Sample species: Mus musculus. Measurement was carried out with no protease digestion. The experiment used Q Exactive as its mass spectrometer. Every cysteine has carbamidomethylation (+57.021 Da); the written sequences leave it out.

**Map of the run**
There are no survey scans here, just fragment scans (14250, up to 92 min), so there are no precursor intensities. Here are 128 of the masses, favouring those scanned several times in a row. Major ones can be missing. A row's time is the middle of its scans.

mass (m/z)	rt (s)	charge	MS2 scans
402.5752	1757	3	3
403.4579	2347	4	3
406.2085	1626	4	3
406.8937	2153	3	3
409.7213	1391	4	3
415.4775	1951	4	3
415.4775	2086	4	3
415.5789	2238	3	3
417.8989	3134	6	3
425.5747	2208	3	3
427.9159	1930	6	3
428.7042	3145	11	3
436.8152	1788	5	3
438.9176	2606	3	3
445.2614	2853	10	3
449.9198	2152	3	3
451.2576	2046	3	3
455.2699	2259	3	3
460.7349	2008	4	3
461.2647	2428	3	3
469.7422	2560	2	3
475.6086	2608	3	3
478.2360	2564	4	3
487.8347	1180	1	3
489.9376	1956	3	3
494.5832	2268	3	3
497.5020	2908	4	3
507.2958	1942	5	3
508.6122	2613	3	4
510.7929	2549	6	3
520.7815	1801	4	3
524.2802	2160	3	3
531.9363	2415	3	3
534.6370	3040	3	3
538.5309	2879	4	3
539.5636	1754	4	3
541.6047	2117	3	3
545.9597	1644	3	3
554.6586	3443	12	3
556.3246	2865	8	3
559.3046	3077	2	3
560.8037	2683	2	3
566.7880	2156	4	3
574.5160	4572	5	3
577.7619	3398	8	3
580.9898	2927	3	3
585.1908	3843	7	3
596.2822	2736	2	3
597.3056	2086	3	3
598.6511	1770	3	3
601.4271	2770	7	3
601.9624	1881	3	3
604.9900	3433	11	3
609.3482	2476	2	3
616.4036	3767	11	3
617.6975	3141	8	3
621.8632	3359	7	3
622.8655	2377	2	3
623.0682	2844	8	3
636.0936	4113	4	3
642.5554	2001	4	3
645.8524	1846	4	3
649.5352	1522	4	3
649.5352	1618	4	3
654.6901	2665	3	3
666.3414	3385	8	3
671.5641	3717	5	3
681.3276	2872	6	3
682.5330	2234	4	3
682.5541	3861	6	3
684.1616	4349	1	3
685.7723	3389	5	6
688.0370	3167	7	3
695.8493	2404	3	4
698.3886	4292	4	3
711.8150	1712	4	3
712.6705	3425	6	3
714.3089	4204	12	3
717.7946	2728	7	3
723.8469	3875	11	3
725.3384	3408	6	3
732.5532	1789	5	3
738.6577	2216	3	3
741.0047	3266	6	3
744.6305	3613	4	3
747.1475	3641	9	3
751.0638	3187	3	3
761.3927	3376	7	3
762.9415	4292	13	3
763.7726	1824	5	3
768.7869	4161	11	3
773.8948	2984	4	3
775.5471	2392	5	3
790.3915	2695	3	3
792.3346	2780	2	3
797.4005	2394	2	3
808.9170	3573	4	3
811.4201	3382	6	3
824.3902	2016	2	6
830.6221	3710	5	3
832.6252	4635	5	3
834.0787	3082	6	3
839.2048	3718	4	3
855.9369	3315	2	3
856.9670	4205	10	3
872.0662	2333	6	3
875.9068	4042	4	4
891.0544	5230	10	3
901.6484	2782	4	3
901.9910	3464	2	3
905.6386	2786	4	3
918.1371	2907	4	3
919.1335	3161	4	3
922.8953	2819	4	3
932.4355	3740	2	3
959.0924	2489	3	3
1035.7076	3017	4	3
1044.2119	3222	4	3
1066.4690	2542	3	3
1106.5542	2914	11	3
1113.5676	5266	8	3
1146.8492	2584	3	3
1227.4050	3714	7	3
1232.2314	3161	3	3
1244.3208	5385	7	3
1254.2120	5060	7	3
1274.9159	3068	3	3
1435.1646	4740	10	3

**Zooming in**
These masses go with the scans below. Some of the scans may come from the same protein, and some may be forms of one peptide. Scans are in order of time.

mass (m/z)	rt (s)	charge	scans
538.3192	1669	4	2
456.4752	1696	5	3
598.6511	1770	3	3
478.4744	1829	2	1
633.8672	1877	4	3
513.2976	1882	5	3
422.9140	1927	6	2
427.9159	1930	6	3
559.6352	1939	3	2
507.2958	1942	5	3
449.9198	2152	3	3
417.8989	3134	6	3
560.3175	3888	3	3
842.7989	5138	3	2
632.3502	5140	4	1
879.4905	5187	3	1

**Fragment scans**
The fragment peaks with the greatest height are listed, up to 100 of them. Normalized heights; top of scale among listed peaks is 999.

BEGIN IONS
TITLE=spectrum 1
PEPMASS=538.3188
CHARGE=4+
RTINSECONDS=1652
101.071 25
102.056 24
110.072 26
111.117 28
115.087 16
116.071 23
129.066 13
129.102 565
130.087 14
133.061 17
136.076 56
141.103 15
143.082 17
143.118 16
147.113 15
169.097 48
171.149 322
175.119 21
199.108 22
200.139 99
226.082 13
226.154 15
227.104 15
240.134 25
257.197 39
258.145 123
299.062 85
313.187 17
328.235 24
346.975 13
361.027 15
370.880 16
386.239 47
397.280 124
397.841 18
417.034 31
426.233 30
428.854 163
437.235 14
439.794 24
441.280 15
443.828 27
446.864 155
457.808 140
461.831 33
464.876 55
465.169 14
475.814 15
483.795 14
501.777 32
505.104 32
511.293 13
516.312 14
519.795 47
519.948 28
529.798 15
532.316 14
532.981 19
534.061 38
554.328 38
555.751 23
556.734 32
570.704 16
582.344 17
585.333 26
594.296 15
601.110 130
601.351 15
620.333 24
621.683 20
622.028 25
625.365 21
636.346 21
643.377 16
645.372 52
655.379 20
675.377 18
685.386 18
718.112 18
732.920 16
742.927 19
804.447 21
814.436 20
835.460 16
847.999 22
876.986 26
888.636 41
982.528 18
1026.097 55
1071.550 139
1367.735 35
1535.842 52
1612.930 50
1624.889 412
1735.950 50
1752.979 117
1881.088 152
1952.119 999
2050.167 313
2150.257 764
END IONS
Candidate peptides:
#1 VVAKKPAEKKPTTEEKKPAA, 0.99
Interpreted peaks: 102.056 is imm(E) | 143.082 is y2-18 | 171.149 is a2 | 240.134 is y3-18 | 258.145 is y3 | 313.187 is y6-18(2+) | 328.235 is internal AKK | 386.239 is y4 | 426.233 is internal KPAE | 437.235 is y8(2+) | 534.061 is precursor-17(4+) | 554.328 is internal PAEKK | 625.365 is y6-18 | 643.377 is y6 | 655.379 is y12-18(2+) | 804.447 is y15-17(2+) | 876.986 is y16(2+) | 1026.097 is y19(2+) | 1624.889 is y15 | 1735.950 is y16-17 | 1752.979 is y16 | 1881.088 is y17 | 1952.119 is y18 | 2150.257 is precursor

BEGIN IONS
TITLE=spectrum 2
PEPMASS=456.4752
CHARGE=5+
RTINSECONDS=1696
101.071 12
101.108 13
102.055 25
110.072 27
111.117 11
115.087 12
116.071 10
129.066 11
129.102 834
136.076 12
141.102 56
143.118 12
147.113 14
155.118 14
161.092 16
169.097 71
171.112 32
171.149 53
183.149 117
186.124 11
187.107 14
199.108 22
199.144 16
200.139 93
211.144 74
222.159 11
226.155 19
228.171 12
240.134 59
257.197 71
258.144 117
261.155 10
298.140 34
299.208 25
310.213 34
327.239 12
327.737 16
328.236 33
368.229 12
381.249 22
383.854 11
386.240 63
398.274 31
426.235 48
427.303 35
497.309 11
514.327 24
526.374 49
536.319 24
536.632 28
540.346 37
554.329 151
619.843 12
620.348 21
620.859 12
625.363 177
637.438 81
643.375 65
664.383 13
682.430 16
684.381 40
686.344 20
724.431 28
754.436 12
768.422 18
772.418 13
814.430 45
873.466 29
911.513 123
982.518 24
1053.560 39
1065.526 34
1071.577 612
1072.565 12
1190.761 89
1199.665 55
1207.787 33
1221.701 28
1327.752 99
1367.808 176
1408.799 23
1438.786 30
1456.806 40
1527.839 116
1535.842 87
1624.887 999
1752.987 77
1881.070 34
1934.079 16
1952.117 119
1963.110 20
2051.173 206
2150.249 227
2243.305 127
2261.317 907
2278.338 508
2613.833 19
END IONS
Compared with scan 1, this peptide measures about 128.09 Da heavier. Shared peaks include scan 1's y3, y4, y6, y15, y16, y17 and y18.
Candidate peptides:
#1 KVVAKKPAEKKPTTEEKKPAA, 0.99
Interpreted peaks: 101.108 is a1 | 102.055 is imm(E) | 141.102 is internal PA-28 | 143.118 is internal VA-28 | 155.118 is b3-18(2+) | 161.092 is y2 | 169.097 is internal PA | 171.112 is internal VA | 171.149 is internal VV-28 | 199.108 is internal PT | 199.144 is internal VV | 200.139 is internal AK | 211.144 is b2-17 | 226.155 is internal KP | 228.171 is b2 | 240.134 is y3-18 | 257.197 is internal KK | 258.144 is y3 | 298.140 is internal PAE | 299.208 is internal VAK | 310.213 is b3-17 | 327.239 is b3 | 327.737 is b6(2+) | 328.236 is internal AKK | 368.229 is y4-18 | 381.249 is b4-17 | 386.240 is y4 | 398.274 is b4 | 426.235 is internal KPAE | 427.303 is internal VAKK | 497.309 is y5-17 | 514.327 is y5 | 526.374 is b5 | 540.346 is b10(2+) | 554.329 is internal PAEKK | 625.363 is y6-18 | 637.438 is b6-17 | 643.375 is y6 | 664.383 is y12(2+) | 772.418 is y7 | 873.466 is y8 | 1053.560 is y10-18 | 1071.577 is y10 | 1190.761 is b11-17 | 1199.665 is y11 | 1207.787 is b11 | 1327.752 is y12 | 1438.786 is y13-18 | 1456.806 is y13 | 1527.839 is y14 | 1624.887 is y15 | 1752.987 is y16 | 1881.070 is y17 | 1952.117 is y18 | 2051.173 is y19 | 2150.249 is y20 | 2278.338 is precursor

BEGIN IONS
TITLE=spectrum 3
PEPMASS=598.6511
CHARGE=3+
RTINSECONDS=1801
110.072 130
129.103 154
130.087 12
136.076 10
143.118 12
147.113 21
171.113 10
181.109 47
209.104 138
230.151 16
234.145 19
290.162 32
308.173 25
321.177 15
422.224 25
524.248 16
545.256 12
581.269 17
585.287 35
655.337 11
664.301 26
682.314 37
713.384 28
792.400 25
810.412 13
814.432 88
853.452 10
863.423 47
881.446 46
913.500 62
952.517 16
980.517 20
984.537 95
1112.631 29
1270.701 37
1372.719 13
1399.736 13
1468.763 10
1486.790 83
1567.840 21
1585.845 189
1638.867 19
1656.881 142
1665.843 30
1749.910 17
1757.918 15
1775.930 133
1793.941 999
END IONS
Candidate peptides:
#1 HAVSEGTKAVTKYTSSK, 0.99
Interpreted peaks: 110.072 is imm(H) | 129.103 is y1-18 | 130.087 is y1-17 | 136.076 is imm(Y) | 143.118 is internal AV-28 | 147.113 is y1 | 171.113 is internal AV | 181.109 is a2 | 209.104 is b2 | 230.151 is internal TK | 234.145 is y2 | 290.162 is b3-18 | 308.173 is b3 | 321.177 is y3 | 422.224 is y4 | 524.248 is b5 | 581.269 is b6 | 585.287 is y5 | 664.301 is b7-18 | 682.314 is b7 | 713.384 is y6 | 792.400 is b8-18 | 810.412 is b8 | 814.432 is y7 | 853.452 is a9 | 881.446 is b9 | 913.500 is y8 | 952.517 is a10 | 980.517 is b10 | 984.537 is y9 | 1112.631 is y10 | 1270.701 is y12 | 1372.719 is b13 | 1399.736 is y13 | 1468.763 is y14-18 | 1567.840 is y15-18 | 1585.845 is y15 | 1638.867 is y16-18 | 1656.881 is y16 | 1793.941 is precursor

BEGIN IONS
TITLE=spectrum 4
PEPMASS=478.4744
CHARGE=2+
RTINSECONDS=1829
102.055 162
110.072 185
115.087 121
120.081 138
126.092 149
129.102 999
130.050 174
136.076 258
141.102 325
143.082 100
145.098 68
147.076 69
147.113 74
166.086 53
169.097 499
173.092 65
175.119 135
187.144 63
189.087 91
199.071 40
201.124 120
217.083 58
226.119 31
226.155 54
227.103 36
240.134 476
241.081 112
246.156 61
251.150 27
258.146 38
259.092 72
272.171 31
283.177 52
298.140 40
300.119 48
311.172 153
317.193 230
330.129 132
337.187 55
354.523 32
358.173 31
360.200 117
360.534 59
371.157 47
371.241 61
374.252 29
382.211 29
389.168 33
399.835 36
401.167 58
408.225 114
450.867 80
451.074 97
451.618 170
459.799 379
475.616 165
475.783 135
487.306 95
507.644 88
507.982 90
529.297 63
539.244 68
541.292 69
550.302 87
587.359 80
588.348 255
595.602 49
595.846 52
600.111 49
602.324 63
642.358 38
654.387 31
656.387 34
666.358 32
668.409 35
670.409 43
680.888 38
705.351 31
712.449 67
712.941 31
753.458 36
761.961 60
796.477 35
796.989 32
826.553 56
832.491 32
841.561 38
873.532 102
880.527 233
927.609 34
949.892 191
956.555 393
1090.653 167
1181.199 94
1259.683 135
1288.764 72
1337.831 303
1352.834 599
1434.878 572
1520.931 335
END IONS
Candidate peptides: no confident match

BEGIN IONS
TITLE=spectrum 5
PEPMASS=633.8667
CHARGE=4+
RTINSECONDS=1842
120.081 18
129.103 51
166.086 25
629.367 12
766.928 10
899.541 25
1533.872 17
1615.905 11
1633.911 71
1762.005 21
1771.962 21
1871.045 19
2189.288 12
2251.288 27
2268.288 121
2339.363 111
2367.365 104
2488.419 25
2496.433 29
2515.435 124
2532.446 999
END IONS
Candidate peptides:
#1 (+42.01)-SSKRAKAKTTKKRPQRATSNVF, 0.60
Interpreted peaks: 120.081 is imm(F) | 166.086 is y1 | 629.367 is precursor-18(4+) | 766.928 is y13(2+) | 899.541 is b8 | 1615.905 is y14-18 | 1633.911 is y14 | 1762.005 is y15 | 2251.288 is b20-17 | 2268.288 is b20 | 2339.363 is a21 | 2367.365 is b21 | 2532.446 is precursor

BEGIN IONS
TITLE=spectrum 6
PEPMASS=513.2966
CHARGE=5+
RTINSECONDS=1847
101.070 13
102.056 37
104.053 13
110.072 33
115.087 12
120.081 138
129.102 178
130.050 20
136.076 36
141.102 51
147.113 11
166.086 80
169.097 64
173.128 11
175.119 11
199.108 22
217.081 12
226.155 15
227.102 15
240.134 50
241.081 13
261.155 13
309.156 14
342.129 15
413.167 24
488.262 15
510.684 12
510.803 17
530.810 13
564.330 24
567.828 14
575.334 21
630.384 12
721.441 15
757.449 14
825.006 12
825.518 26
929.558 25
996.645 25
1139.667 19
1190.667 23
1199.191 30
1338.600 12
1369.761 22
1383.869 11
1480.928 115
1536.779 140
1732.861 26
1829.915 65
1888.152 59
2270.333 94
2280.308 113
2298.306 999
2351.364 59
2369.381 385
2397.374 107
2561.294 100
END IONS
Candidate peptides:
#1 (+42.01)-SSKRAKTKTTKKRPQRATSNVF, 0.90
Interpreted peaks: 101.070 is imm(Q) | 102.056 is a1 | 120.081 is imm(F) | 130.050 is b1 | 166.086 is y1 | 217.081 is b2 | 929.558 is b8 | 1190.667 is b21-17(2+) | 1199.191 is b21(2+) | 2280.308 is b20-18 | 2298.306 is b20 | 2369.381 is a21 | 2397.374 is b21

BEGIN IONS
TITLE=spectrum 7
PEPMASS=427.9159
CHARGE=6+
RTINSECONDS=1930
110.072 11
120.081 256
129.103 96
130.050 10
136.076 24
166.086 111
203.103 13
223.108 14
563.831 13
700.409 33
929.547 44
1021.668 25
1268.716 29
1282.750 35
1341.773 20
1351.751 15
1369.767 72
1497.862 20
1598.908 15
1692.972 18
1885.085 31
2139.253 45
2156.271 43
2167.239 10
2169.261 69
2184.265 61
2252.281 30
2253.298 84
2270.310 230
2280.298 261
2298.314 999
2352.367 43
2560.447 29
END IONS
Same neutral mass as scan 6, in a different charge state. The peaks in common include scan 6's b1, b8, b20 and y1.
Candidate peptides:
#1 (+42.01)-SSKRAKTKTTKKRPQRATSNVF, 0.90
Interpreted peaks: 120.081 is imm(F) | 130.050 is b1 | 166.086 is y1 | 203.103 is internal TT | 700.409 is b6 | 929.547 is b8 | 2156.271 is a19 | 2167.239 is b19-17 | 2184.265 is b19 | 2270.310 is a20 | 2280.298 is b20-18 | 2298.314 is b20

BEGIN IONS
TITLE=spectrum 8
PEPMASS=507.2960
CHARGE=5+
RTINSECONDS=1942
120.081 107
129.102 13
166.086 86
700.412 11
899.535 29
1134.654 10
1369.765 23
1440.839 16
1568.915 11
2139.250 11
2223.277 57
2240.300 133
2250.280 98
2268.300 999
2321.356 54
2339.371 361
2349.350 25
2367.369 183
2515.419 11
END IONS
Candidate peptides:
#1 (+42.01)-SSKRAKAKTTKKRPQRATSNVF, 0.60
Interpreted peaks: 120.081 is imm(F) | 166.086 is y1 | 700.412 is b6 | 899.535 is b8 | 1134.654 is b20(2+) | 2240.300 is a20 | 2250.280 is b20-18 | 2268.300 is b20 | 2339.371 is a21 | 2349.350 is b21-18 | 2367.369 is b21

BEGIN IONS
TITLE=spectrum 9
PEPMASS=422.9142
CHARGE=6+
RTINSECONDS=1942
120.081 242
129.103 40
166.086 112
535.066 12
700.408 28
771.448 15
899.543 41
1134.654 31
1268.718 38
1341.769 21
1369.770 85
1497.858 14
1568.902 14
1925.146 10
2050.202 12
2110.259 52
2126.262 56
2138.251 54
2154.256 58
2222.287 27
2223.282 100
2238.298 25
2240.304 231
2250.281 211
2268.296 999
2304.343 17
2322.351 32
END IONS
Candidate peptides:
#1 (+42.01)-SSKRAKAKTTKKRPQRATSNVF, 0.90
Interpreted peaks: 120.081 is imm(F) | 166.086 is y1 | 700.408 is b6 | 771.448 is b7 | 899.543 is b8 | 1134.654 is b20(2+) | 2050.202 is b18-17 | 2126.262 is a19 | 2154.256 is b19 | 2240.304 is a20 | 2250.281 is b20-18 | 2268.296 is b20

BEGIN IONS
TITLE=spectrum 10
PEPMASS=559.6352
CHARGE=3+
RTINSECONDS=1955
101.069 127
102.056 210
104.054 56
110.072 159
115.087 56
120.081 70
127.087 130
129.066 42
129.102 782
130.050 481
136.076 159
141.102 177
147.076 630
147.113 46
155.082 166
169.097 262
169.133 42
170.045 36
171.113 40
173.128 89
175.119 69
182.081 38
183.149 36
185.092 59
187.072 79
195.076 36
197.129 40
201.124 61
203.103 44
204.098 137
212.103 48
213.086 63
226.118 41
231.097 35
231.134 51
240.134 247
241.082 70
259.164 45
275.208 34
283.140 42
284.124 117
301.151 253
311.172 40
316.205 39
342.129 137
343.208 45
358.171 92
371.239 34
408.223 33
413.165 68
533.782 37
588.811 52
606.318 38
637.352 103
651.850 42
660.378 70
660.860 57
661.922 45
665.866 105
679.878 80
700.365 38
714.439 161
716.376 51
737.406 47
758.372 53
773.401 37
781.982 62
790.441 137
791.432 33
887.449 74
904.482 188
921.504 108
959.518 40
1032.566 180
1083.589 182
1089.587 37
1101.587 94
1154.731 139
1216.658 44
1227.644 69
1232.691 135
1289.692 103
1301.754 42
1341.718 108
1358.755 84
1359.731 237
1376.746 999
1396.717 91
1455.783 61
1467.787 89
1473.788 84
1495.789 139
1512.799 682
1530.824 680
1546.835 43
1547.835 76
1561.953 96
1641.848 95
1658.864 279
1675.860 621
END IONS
Candidate peptides:
#1 VKRQFMNKSLSGPGQ, 0.98
Interpreted peaks: 101.069 is imm(Q) | 104.054 is imm(M) | 120.081 is imm(F) | 127.087 is internal GP-28 | 129.066 is y1-18 | 130.050 is y1-17 | 147.076 is y1 | 155.082 is internal GP | 173.128 is internal SL-28 | 187.072 is y2-17 | 201.124 is internal SL | 204.098 is y2 | 212.103 is internal GPG | 283.140 is y3-18 | 284.124 is y3-17 | 301.151 is y3 | 358.171 is y4 | 651.850 is b11-17(2+) | 660.378 is b11(2+) | 679.878 is b12-18(2+) | 737.406 is b13(2+) | 773.401 is y8 | 790.441 is b6 | 887.449 is y9 | 904.482 is b7 | 1032.566 is b8 | 1101.587 is b9-18 | 1232.691 is b10 | 1358.755 is b12-18 | 1359.731 is b12-17 | 1376.746 is b12 | 1455.783 is b13-18 | 1473.788 is b13 | 1512.799 is b14-18 | 1530.824 is b14

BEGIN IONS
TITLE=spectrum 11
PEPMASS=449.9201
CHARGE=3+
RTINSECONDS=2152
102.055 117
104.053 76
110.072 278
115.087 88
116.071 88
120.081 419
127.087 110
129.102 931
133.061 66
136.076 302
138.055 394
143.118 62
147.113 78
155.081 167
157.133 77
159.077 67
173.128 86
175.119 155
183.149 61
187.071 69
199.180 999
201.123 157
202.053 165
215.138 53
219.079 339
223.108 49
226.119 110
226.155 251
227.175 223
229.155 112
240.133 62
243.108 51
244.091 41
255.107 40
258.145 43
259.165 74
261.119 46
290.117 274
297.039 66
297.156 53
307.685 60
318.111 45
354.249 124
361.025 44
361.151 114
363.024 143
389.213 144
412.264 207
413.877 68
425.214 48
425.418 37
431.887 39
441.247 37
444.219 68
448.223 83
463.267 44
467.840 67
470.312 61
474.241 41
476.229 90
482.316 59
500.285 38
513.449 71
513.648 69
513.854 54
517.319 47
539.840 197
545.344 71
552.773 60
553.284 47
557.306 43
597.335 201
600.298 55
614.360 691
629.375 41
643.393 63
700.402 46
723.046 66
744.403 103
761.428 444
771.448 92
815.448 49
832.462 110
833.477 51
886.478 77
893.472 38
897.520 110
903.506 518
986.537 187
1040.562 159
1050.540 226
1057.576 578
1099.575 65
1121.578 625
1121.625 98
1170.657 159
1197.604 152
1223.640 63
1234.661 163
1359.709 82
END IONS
Candidate peptides:
#1 LLAM(+15.99)AAFPKKQN, 0.99
Interpreted peaks: 104.053 is imm(M) | 120.081 is imm(F) | 133.061 is y1 | 199.180 is a2 | 227.175 is b2 | 243.108 is y2-18 | 244.091 is y2-17 | 261.119 is y2 | 290.117 is internal AM(+15.99)A | 307.685 is y5(2+) | 354.249 is internal PKK | 361.151 is internal AM(+15.99)AA | 389.213 is y3 | 500.285 is y4-17 | 552.773 is y10-17(2+) | 597.335 is y5-17 | 614.360 is y5 | 744.403 is y6-17 | 761.428 is y6 | 815.448 is y7-17 | 832.462 is y7 | 886.478 is y8-17 | 903.506 is y8 | 986.537 is y9-64 | 1050.540 is y9 | 1057.576 is y10-64 | 1121.578 is y10 | 1170.657 is y11-64 | 1234.661 is y11

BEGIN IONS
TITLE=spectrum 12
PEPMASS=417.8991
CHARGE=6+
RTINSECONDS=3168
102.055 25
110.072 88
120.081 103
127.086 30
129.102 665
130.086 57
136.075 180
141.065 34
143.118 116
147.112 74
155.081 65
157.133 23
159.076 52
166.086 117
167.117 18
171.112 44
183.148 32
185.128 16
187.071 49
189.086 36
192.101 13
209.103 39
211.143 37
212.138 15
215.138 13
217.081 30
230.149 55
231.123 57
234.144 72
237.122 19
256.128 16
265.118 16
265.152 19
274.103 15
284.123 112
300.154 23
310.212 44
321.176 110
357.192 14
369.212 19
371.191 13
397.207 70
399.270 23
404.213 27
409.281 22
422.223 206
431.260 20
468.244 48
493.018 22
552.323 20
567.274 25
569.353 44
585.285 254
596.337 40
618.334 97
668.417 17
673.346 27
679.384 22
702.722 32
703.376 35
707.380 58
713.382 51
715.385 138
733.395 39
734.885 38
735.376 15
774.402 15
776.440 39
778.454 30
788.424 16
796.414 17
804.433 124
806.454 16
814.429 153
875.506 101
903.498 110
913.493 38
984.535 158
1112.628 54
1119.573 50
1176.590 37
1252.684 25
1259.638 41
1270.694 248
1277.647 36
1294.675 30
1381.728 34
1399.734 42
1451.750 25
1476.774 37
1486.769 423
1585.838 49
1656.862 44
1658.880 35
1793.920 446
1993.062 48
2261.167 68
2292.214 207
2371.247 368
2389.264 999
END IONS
Relative to scan 3, the neutral mass is about 708.42 Da heavier. Shared peaks include that scan's y7, y8, y9, y10, y12, y13, y15 and y16.
Candidate peptides:
#1 LPGELAKHAVSEGTKAVTKYTSSK, 0.99
Interpreted peaks: 102.055 is imm(E) | 110.072 is imm(H) | 127.086 is internal PG-28 | 129.102 is y1-18 | 130.086 is y1-17 | 136.075 is imm(Y) | 141.065 is internal GT-18 | 143.118 is internal AV-28 | 147.112 is y1 | 155.081 is internal PG | 157.133 is internal LA-28 | 159.076 is internal GT | 171.112 is internal AV | 183.148 is a2 | 185.128 is internal LA | 187.071 is internal GE | 189.086 is internal TS | 209.103 is internal HA | 211.143 is b2 | 212.138 is internal TK-18 | 217.081 is internal SE | 230.149 is internal TK | 234.144 is y2 | 237.122 is internal YT-28 | 265.118 is internal YT | 274.103 is internal SEG | 284.123 is internal PGE | 300.154 is internal GEL | 321.176 is y3 | 357.192 is y6(2+) | 369.212 is a4 | 371.191 is internal GELA | 397.207 is b4 | 404.213 is y4-18 | 422.223 is y4 | 468.244 is internal PGELA | 567.274 is y5-18 | 585.285 is y5 | 596.337 is internal PGELAK | 702.722 is y20(3+) | 713.382 is y6 | 734.885 is y14-18(2+) | 735.376 is y14-17(2+) | 796.414 is y7-18 | 814.429 is y7 | 913.493 is y8 | 984.535 is y9 | 1112.628 is y10 | 1252.684 is y12-18 | 1270.694 is y12 | 1381.728 is y13-18 | 1399.734 is y13 | 1486.769 is y14 | 1585.838 is y15 | 1656.862 is y16 | 1793.920 is y17 | 1993.062 is y19 | 2292.214 is y22 | 2371.247 is y23-18 | 2389.264 is y23

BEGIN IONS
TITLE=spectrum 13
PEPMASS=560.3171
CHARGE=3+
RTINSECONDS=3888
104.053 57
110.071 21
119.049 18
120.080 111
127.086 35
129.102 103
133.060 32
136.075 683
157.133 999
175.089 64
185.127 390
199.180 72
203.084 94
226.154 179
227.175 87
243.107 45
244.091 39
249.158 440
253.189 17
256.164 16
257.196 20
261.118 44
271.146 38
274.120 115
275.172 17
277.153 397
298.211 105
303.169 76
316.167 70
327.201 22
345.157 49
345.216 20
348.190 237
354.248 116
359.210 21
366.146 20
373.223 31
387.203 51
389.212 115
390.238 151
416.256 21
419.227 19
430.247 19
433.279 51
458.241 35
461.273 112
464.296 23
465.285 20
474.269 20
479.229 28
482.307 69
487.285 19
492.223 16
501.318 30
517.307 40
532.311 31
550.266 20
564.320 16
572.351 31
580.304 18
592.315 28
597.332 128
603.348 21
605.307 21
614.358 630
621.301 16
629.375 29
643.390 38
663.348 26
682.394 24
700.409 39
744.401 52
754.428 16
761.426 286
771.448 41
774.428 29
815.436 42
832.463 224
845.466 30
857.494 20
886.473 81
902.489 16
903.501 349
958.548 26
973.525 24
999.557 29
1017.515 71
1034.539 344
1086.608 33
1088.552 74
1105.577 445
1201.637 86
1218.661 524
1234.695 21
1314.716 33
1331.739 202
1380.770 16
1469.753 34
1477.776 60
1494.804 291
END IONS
Relative to scan 11, the neutral mass is about 331.19 Da heavier. Recurring here: that scan's y1, y2, y3, y5, y6, y7 and y8.
Candidate peptides:
#1 AIYLLAMAAFPKKQN, 0.99
Interpreted peaks: 104.053 is imm(M) | 120.080 is imm(F) | 133.060 is y1 | 136.075 is imm(Y) | 157.133 is a2 | 175.089 is internal AM-28 | 185.127 is b2 | 199.180 is internal LL-28 | 203.084 is internal AM | 226.154 is internal PK | 227.175 is internal LL | 243.107 is y2-18 | 244.091 is y2-17 | 249.158 is internal IY-28 | 257.196 is internal KK | 261.118 is y2 | 274.120 is internal AMA | 277.153 is internal IY | 298.211 is internal LLA | 316.167 is internal LAM | 345.157 is internal AMAA | 348.190 is b3 | 354.248 is internal PKK | 373.223 is internal FPK | 387.203 is internal LAMA | 389.212 is y3 | 390.238 is internal IYL | 433.279 is a4 | 461.273 is b4 | 482.307 is internal PKKQ | 501.318 is internal FPKK | 517.307 is y4 | 597.332 is y5-17 | 614.358 is y5 | 744.401 is y6-17 | 761.426 is y6 | 815.436 is y7-17 | 832.463 is y7 | 886.473 is y8-17 | 903.501 is y8 | 1017.515 is y9-17 | 1034.539 is y9 | 1088.552 is y10-17 | 1105.577 is y10 | 1201.637 is y11-17 | 1218.661 is y11 | 1314.716 is y12-17 | 1331.739 is y12 | 1477.776 is y13-17 | 1494.804 is y13

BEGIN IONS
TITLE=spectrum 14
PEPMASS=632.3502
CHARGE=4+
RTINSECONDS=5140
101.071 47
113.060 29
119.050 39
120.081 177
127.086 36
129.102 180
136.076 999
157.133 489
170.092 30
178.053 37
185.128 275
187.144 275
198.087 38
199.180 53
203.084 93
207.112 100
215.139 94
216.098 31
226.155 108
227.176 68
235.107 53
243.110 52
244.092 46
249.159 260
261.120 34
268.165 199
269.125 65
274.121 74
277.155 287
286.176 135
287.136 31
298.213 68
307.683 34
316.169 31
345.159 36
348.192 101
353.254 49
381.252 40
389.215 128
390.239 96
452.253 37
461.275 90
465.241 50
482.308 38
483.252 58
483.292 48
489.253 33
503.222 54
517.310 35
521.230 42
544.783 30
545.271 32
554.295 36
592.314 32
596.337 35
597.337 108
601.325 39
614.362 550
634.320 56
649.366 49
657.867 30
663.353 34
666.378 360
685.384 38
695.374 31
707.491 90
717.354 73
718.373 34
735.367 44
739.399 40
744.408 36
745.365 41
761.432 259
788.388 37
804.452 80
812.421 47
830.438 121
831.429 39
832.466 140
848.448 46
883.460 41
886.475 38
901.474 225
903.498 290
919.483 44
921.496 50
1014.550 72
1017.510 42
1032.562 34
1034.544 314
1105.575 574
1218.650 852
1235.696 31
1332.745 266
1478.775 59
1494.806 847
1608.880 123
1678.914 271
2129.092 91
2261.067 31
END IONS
Compared with scan 13, the neutral mass is about 847.44 Da heavier. Recurring here: scan 13's y4, y6, y7, y8, y9, y10, y11 and y13.
Candidate peptides:
#1 ALTLGGTAYAIYLLAMAAFPKKQN, 0.99
Interpreted peaks: 101.071 is imm(Q) | 120.081 is imm(F) | 136.076 is imm(Y) | 157.133 is a2 | 185.128 is b2 | 187.144 is internal LT-28 | 198.087 is internal GGT-18 | 199.180 is internal LL-28 | 203.084 is internal AM | 207.112 is internal AY-28 | 215.139 is internal LT | 216.098 is internal GGT | 226.155 is internal PK | 227.176 is internal LL | 235.107 is internal AY | 243.110 is y2-18 | 244.092 is y2-17 | 249.159 is internal IY-28 | 261.120 is y2 | 268.165 is b3-18 | 274.121 is internal AMA | 277.155 is internal IY | 286.176 is b3 | 287.136 is internal GGTA | 298.213 is internal LLA | 307.683 is y5(2+) | 316.169 is internal LAM | 345.159 is internal AMAA | 348.192 is internal YAI | 381.252 is b4-18 | 389.215 is y3 | 390.239 is internal IYL | 452.253 is y8(2+) | 461.275 is internal AIYL | 482.308 is internal PKKQ | 517.310 is y4 | 544.783 is y10-17(2+) | 596.337 is b7-18 | 597.337 is y5-17 | 601.325 is y11-17(2+) | 614.362 is b7 | 657.867 is y12-17(2+) | 666.378 is y12(2+) | 685.384 is b8 | 739.399 is y13-17(2+) | 744.408 is y6-17 | 761.432 is y6 | 804.452 is y14(2+) | 830.438 is b9-18 | 832.466 is y7 | 848.448 is b9 | 886.475 is y8-17 | 901.474 is b10-18 | 903.498 is y8 | 919.483 is b10 | 921.496 is y16(2+) | 1014.550 is b11-18 | 1017.510 is y9-17 | 1032.562 is b11 | 1034.544 is y9 | 1105.575 is y10 | 1218.650 is y11 | 1494.806 is y13 | 1678.914 is y15

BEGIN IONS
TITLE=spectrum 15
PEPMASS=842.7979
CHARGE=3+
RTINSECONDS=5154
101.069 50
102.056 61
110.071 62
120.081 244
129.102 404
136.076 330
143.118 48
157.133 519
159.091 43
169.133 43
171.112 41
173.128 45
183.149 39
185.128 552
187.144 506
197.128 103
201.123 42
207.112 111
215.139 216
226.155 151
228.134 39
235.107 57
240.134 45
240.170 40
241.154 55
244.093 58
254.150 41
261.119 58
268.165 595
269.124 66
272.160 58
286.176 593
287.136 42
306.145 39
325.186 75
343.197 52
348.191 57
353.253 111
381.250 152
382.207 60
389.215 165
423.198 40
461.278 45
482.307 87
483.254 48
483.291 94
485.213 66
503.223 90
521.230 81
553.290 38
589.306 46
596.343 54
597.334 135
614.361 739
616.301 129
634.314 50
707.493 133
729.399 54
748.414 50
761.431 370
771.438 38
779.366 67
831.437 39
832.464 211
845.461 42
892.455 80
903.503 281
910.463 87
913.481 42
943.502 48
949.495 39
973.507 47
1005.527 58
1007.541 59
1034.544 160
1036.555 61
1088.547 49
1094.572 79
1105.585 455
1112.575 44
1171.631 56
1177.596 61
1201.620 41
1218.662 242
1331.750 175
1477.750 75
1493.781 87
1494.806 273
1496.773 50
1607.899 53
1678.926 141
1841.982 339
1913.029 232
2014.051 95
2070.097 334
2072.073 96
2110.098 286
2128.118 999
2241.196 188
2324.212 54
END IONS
Same neutral mass as scan 14, at another charge and at about the same time. The peaks in common include that scan's y6, y7, y8, y9, y10, y11, y13 and y15.
Candidate peptides:
#1 ALTLGGTAYAIYLLAMAAFPKKQN, 0.99
Interpreted peaks: 120.081 is imm(F) | 136.076 is imm(Y) | 143.118 is internal LG-28 | 157.133 is a2 | 171.112 is internal LG | 185.128 is b2 | 187.144 is internal LT-28 | 197.128 is internal LT-18 | 207.112 is internal AY-28 | 215.139 is internal LT | 226.155 is internal PK | 228.134 is internal LGG | 235.107 is internal AY | 244.093 is y2-17 | 254.150 is internal TLG-18 | 261.119 is y2 | 268.165 is b3-18 | 272.160 is internal TLG | 286.176 is b3 | 287.136 is internal GGTA | 306.145 is internal AYA | 348.191 is internal YAI | 381.250 is b4-18 | 389.215 is y3 | 461.278 is internal AIYL | 482.307 is internal PKKQ | 553.290 is y10(2+) | 596.343 is b7-18 | 597.334 is y5-17 | 761.431 is y6 | 832.464 is y7 | 903.503 is y8 | 1007.541 is y18(2+) | 1034.544 is y9 | 1088.547 is y10-17 | 1105.585 is y10 | 1112.575 is y21-17(2+) | 1171.631 is y22(2+) | 1201.620 is y11-17 | 1218.662 is y11 | 1331.750 is y12 | 1494.806 is y13 | 1607.899 is y14 | 1678.926 is y15 | 1841.982 is y16 | 1913.029 is b19 | 2014.051 is y18 | 2110.098 is y20-18 | 2128.118 is y20 | 2241.196 is y21 | 2324.212 is y22-18

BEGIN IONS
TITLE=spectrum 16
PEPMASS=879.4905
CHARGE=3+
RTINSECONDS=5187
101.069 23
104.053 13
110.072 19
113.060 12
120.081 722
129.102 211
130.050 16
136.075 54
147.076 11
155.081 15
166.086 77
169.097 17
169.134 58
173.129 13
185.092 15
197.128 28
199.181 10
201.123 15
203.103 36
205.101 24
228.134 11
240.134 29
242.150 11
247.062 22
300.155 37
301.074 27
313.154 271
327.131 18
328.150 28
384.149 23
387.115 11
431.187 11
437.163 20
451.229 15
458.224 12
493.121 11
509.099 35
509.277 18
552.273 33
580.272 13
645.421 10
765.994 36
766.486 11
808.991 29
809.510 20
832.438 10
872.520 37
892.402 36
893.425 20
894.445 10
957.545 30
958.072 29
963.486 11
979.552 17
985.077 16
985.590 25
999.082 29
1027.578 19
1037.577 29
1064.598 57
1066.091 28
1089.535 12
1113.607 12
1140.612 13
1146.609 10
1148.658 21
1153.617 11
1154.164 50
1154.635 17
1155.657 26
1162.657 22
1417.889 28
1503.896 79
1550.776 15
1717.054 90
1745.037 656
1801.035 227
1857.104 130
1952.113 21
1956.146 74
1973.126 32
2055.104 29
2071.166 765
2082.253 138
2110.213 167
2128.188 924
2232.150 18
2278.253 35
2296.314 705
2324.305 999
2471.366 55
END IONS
Candidate peptides:
#1 (+42.01)-GDLPGLVRLSIALRIQPNDGPVFF, 0.90
Interpreted peaks: 101.069 is imm(Q) | 120.081 is imm(F) | 155.081 is internal PG | 166.086 is y1 | 169.134 is internal PV-28 | 173.129 is internal LS-28 | 197.128 is internal PV | 201.123 is internal LS | 242.150 is internal IQ | 300.155 is a3 | 313.154 is y2 | 327.131 is internal PND | 328.150 is b3 | 384.149 is internal PNDG | 509.277 is y4 | 580.272 is internal PNDGPV | 808.991 is b15(2+) | 1027.578 is b19-17(2+) | 1064.598 is b20(2+) | 1162.657 is b22(2+) | 1503.896 is b14 | 1717.054 is a16 | 1745.037 is b16 | 1956.146 is b18 | 2071.166 is b19 | 2128.188 is b20 | 2296.314 is a22 | 2324.305 is b22 | 2471.366 is b23

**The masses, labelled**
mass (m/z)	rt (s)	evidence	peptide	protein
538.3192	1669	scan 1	VVAKKPAEKKPTTEEKKPAA	Rpl4
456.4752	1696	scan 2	KVVAKKPAEKKPTTEEKKPAA	Rpl4
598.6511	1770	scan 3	HAVSEGTKAVTKYTSSK	H2bc4 (or a close relative)
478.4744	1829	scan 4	unassigned	-
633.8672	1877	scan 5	(+42.01)-SSKRAKAKTTKKRPQRATSNVF (uncertain)	Myl9, if the peptide is right
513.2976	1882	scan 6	(+42.01)-SSKRAKTKTTKKRPQRATSNVF	a variant or close relative of Myl9
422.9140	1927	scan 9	(+42.01)-SSKRAKAKTTKKRPQRATSNVF	Myl9
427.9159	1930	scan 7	(+42.01)-SSKRAKTKTTKKRPQRATSNVF	a variant or close relative of Myl9
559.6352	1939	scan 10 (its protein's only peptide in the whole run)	VKRQFMNKSLSGPGQ	Arpc3 (rests on one peptide)
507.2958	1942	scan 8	(+42.01)-SSKRAKAKTTKKRPQRATSNVF (uncertain)	Myl9, if the peptide is right
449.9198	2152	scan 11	LLAM(+15.99)AAFPKKQN	Cox7a2
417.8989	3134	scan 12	LPGELAKHAVSEGTKAVTKYTSSK	H2bc4 (or a close relative)
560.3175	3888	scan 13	AIYLLAMAAFPKKQN	Cox7a2
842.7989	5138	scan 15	ALTLGGTAYAIYLLAMAAFPKKQN	Cox7a2
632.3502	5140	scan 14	ALTLGGTAYAIYLLAMAAFPKKQN	Cox7a2
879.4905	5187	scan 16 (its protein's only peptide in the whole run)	(+42.01)-GDLPGLVRLSIALRIQPNDGPVFF	Cnrip1 (rests on one peptide)

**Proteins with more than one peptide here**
- Scans 1 and 2: 2 peptides of Large ribosomal subunit protein uL4 (Rpl4, Q9D8E6). These scans cover residues 399-419 of its 419 residues.
- Scans 3 and 12: 2 peptides of Histone H2B type 1-C/E/G (H2bc4, Q6ZWY9). These scans cover residues 103-126 of its 126 residues. Each could also come from a close relative.
- Scans 6, 7 and 9: 2 peptides of Myosin regulatory light polypeptide 9 (Myl9, Q9CQ19) or of its close relatives. Scans 5 and 8 may belong here too.
- Scans 11, 13, 14 and 15: 3 peptides of Cytochrome c oxidase subunit 7A2, mitochondrial (Cox7a2, P48771). These scans cover residues 60-83 of its 83 residues.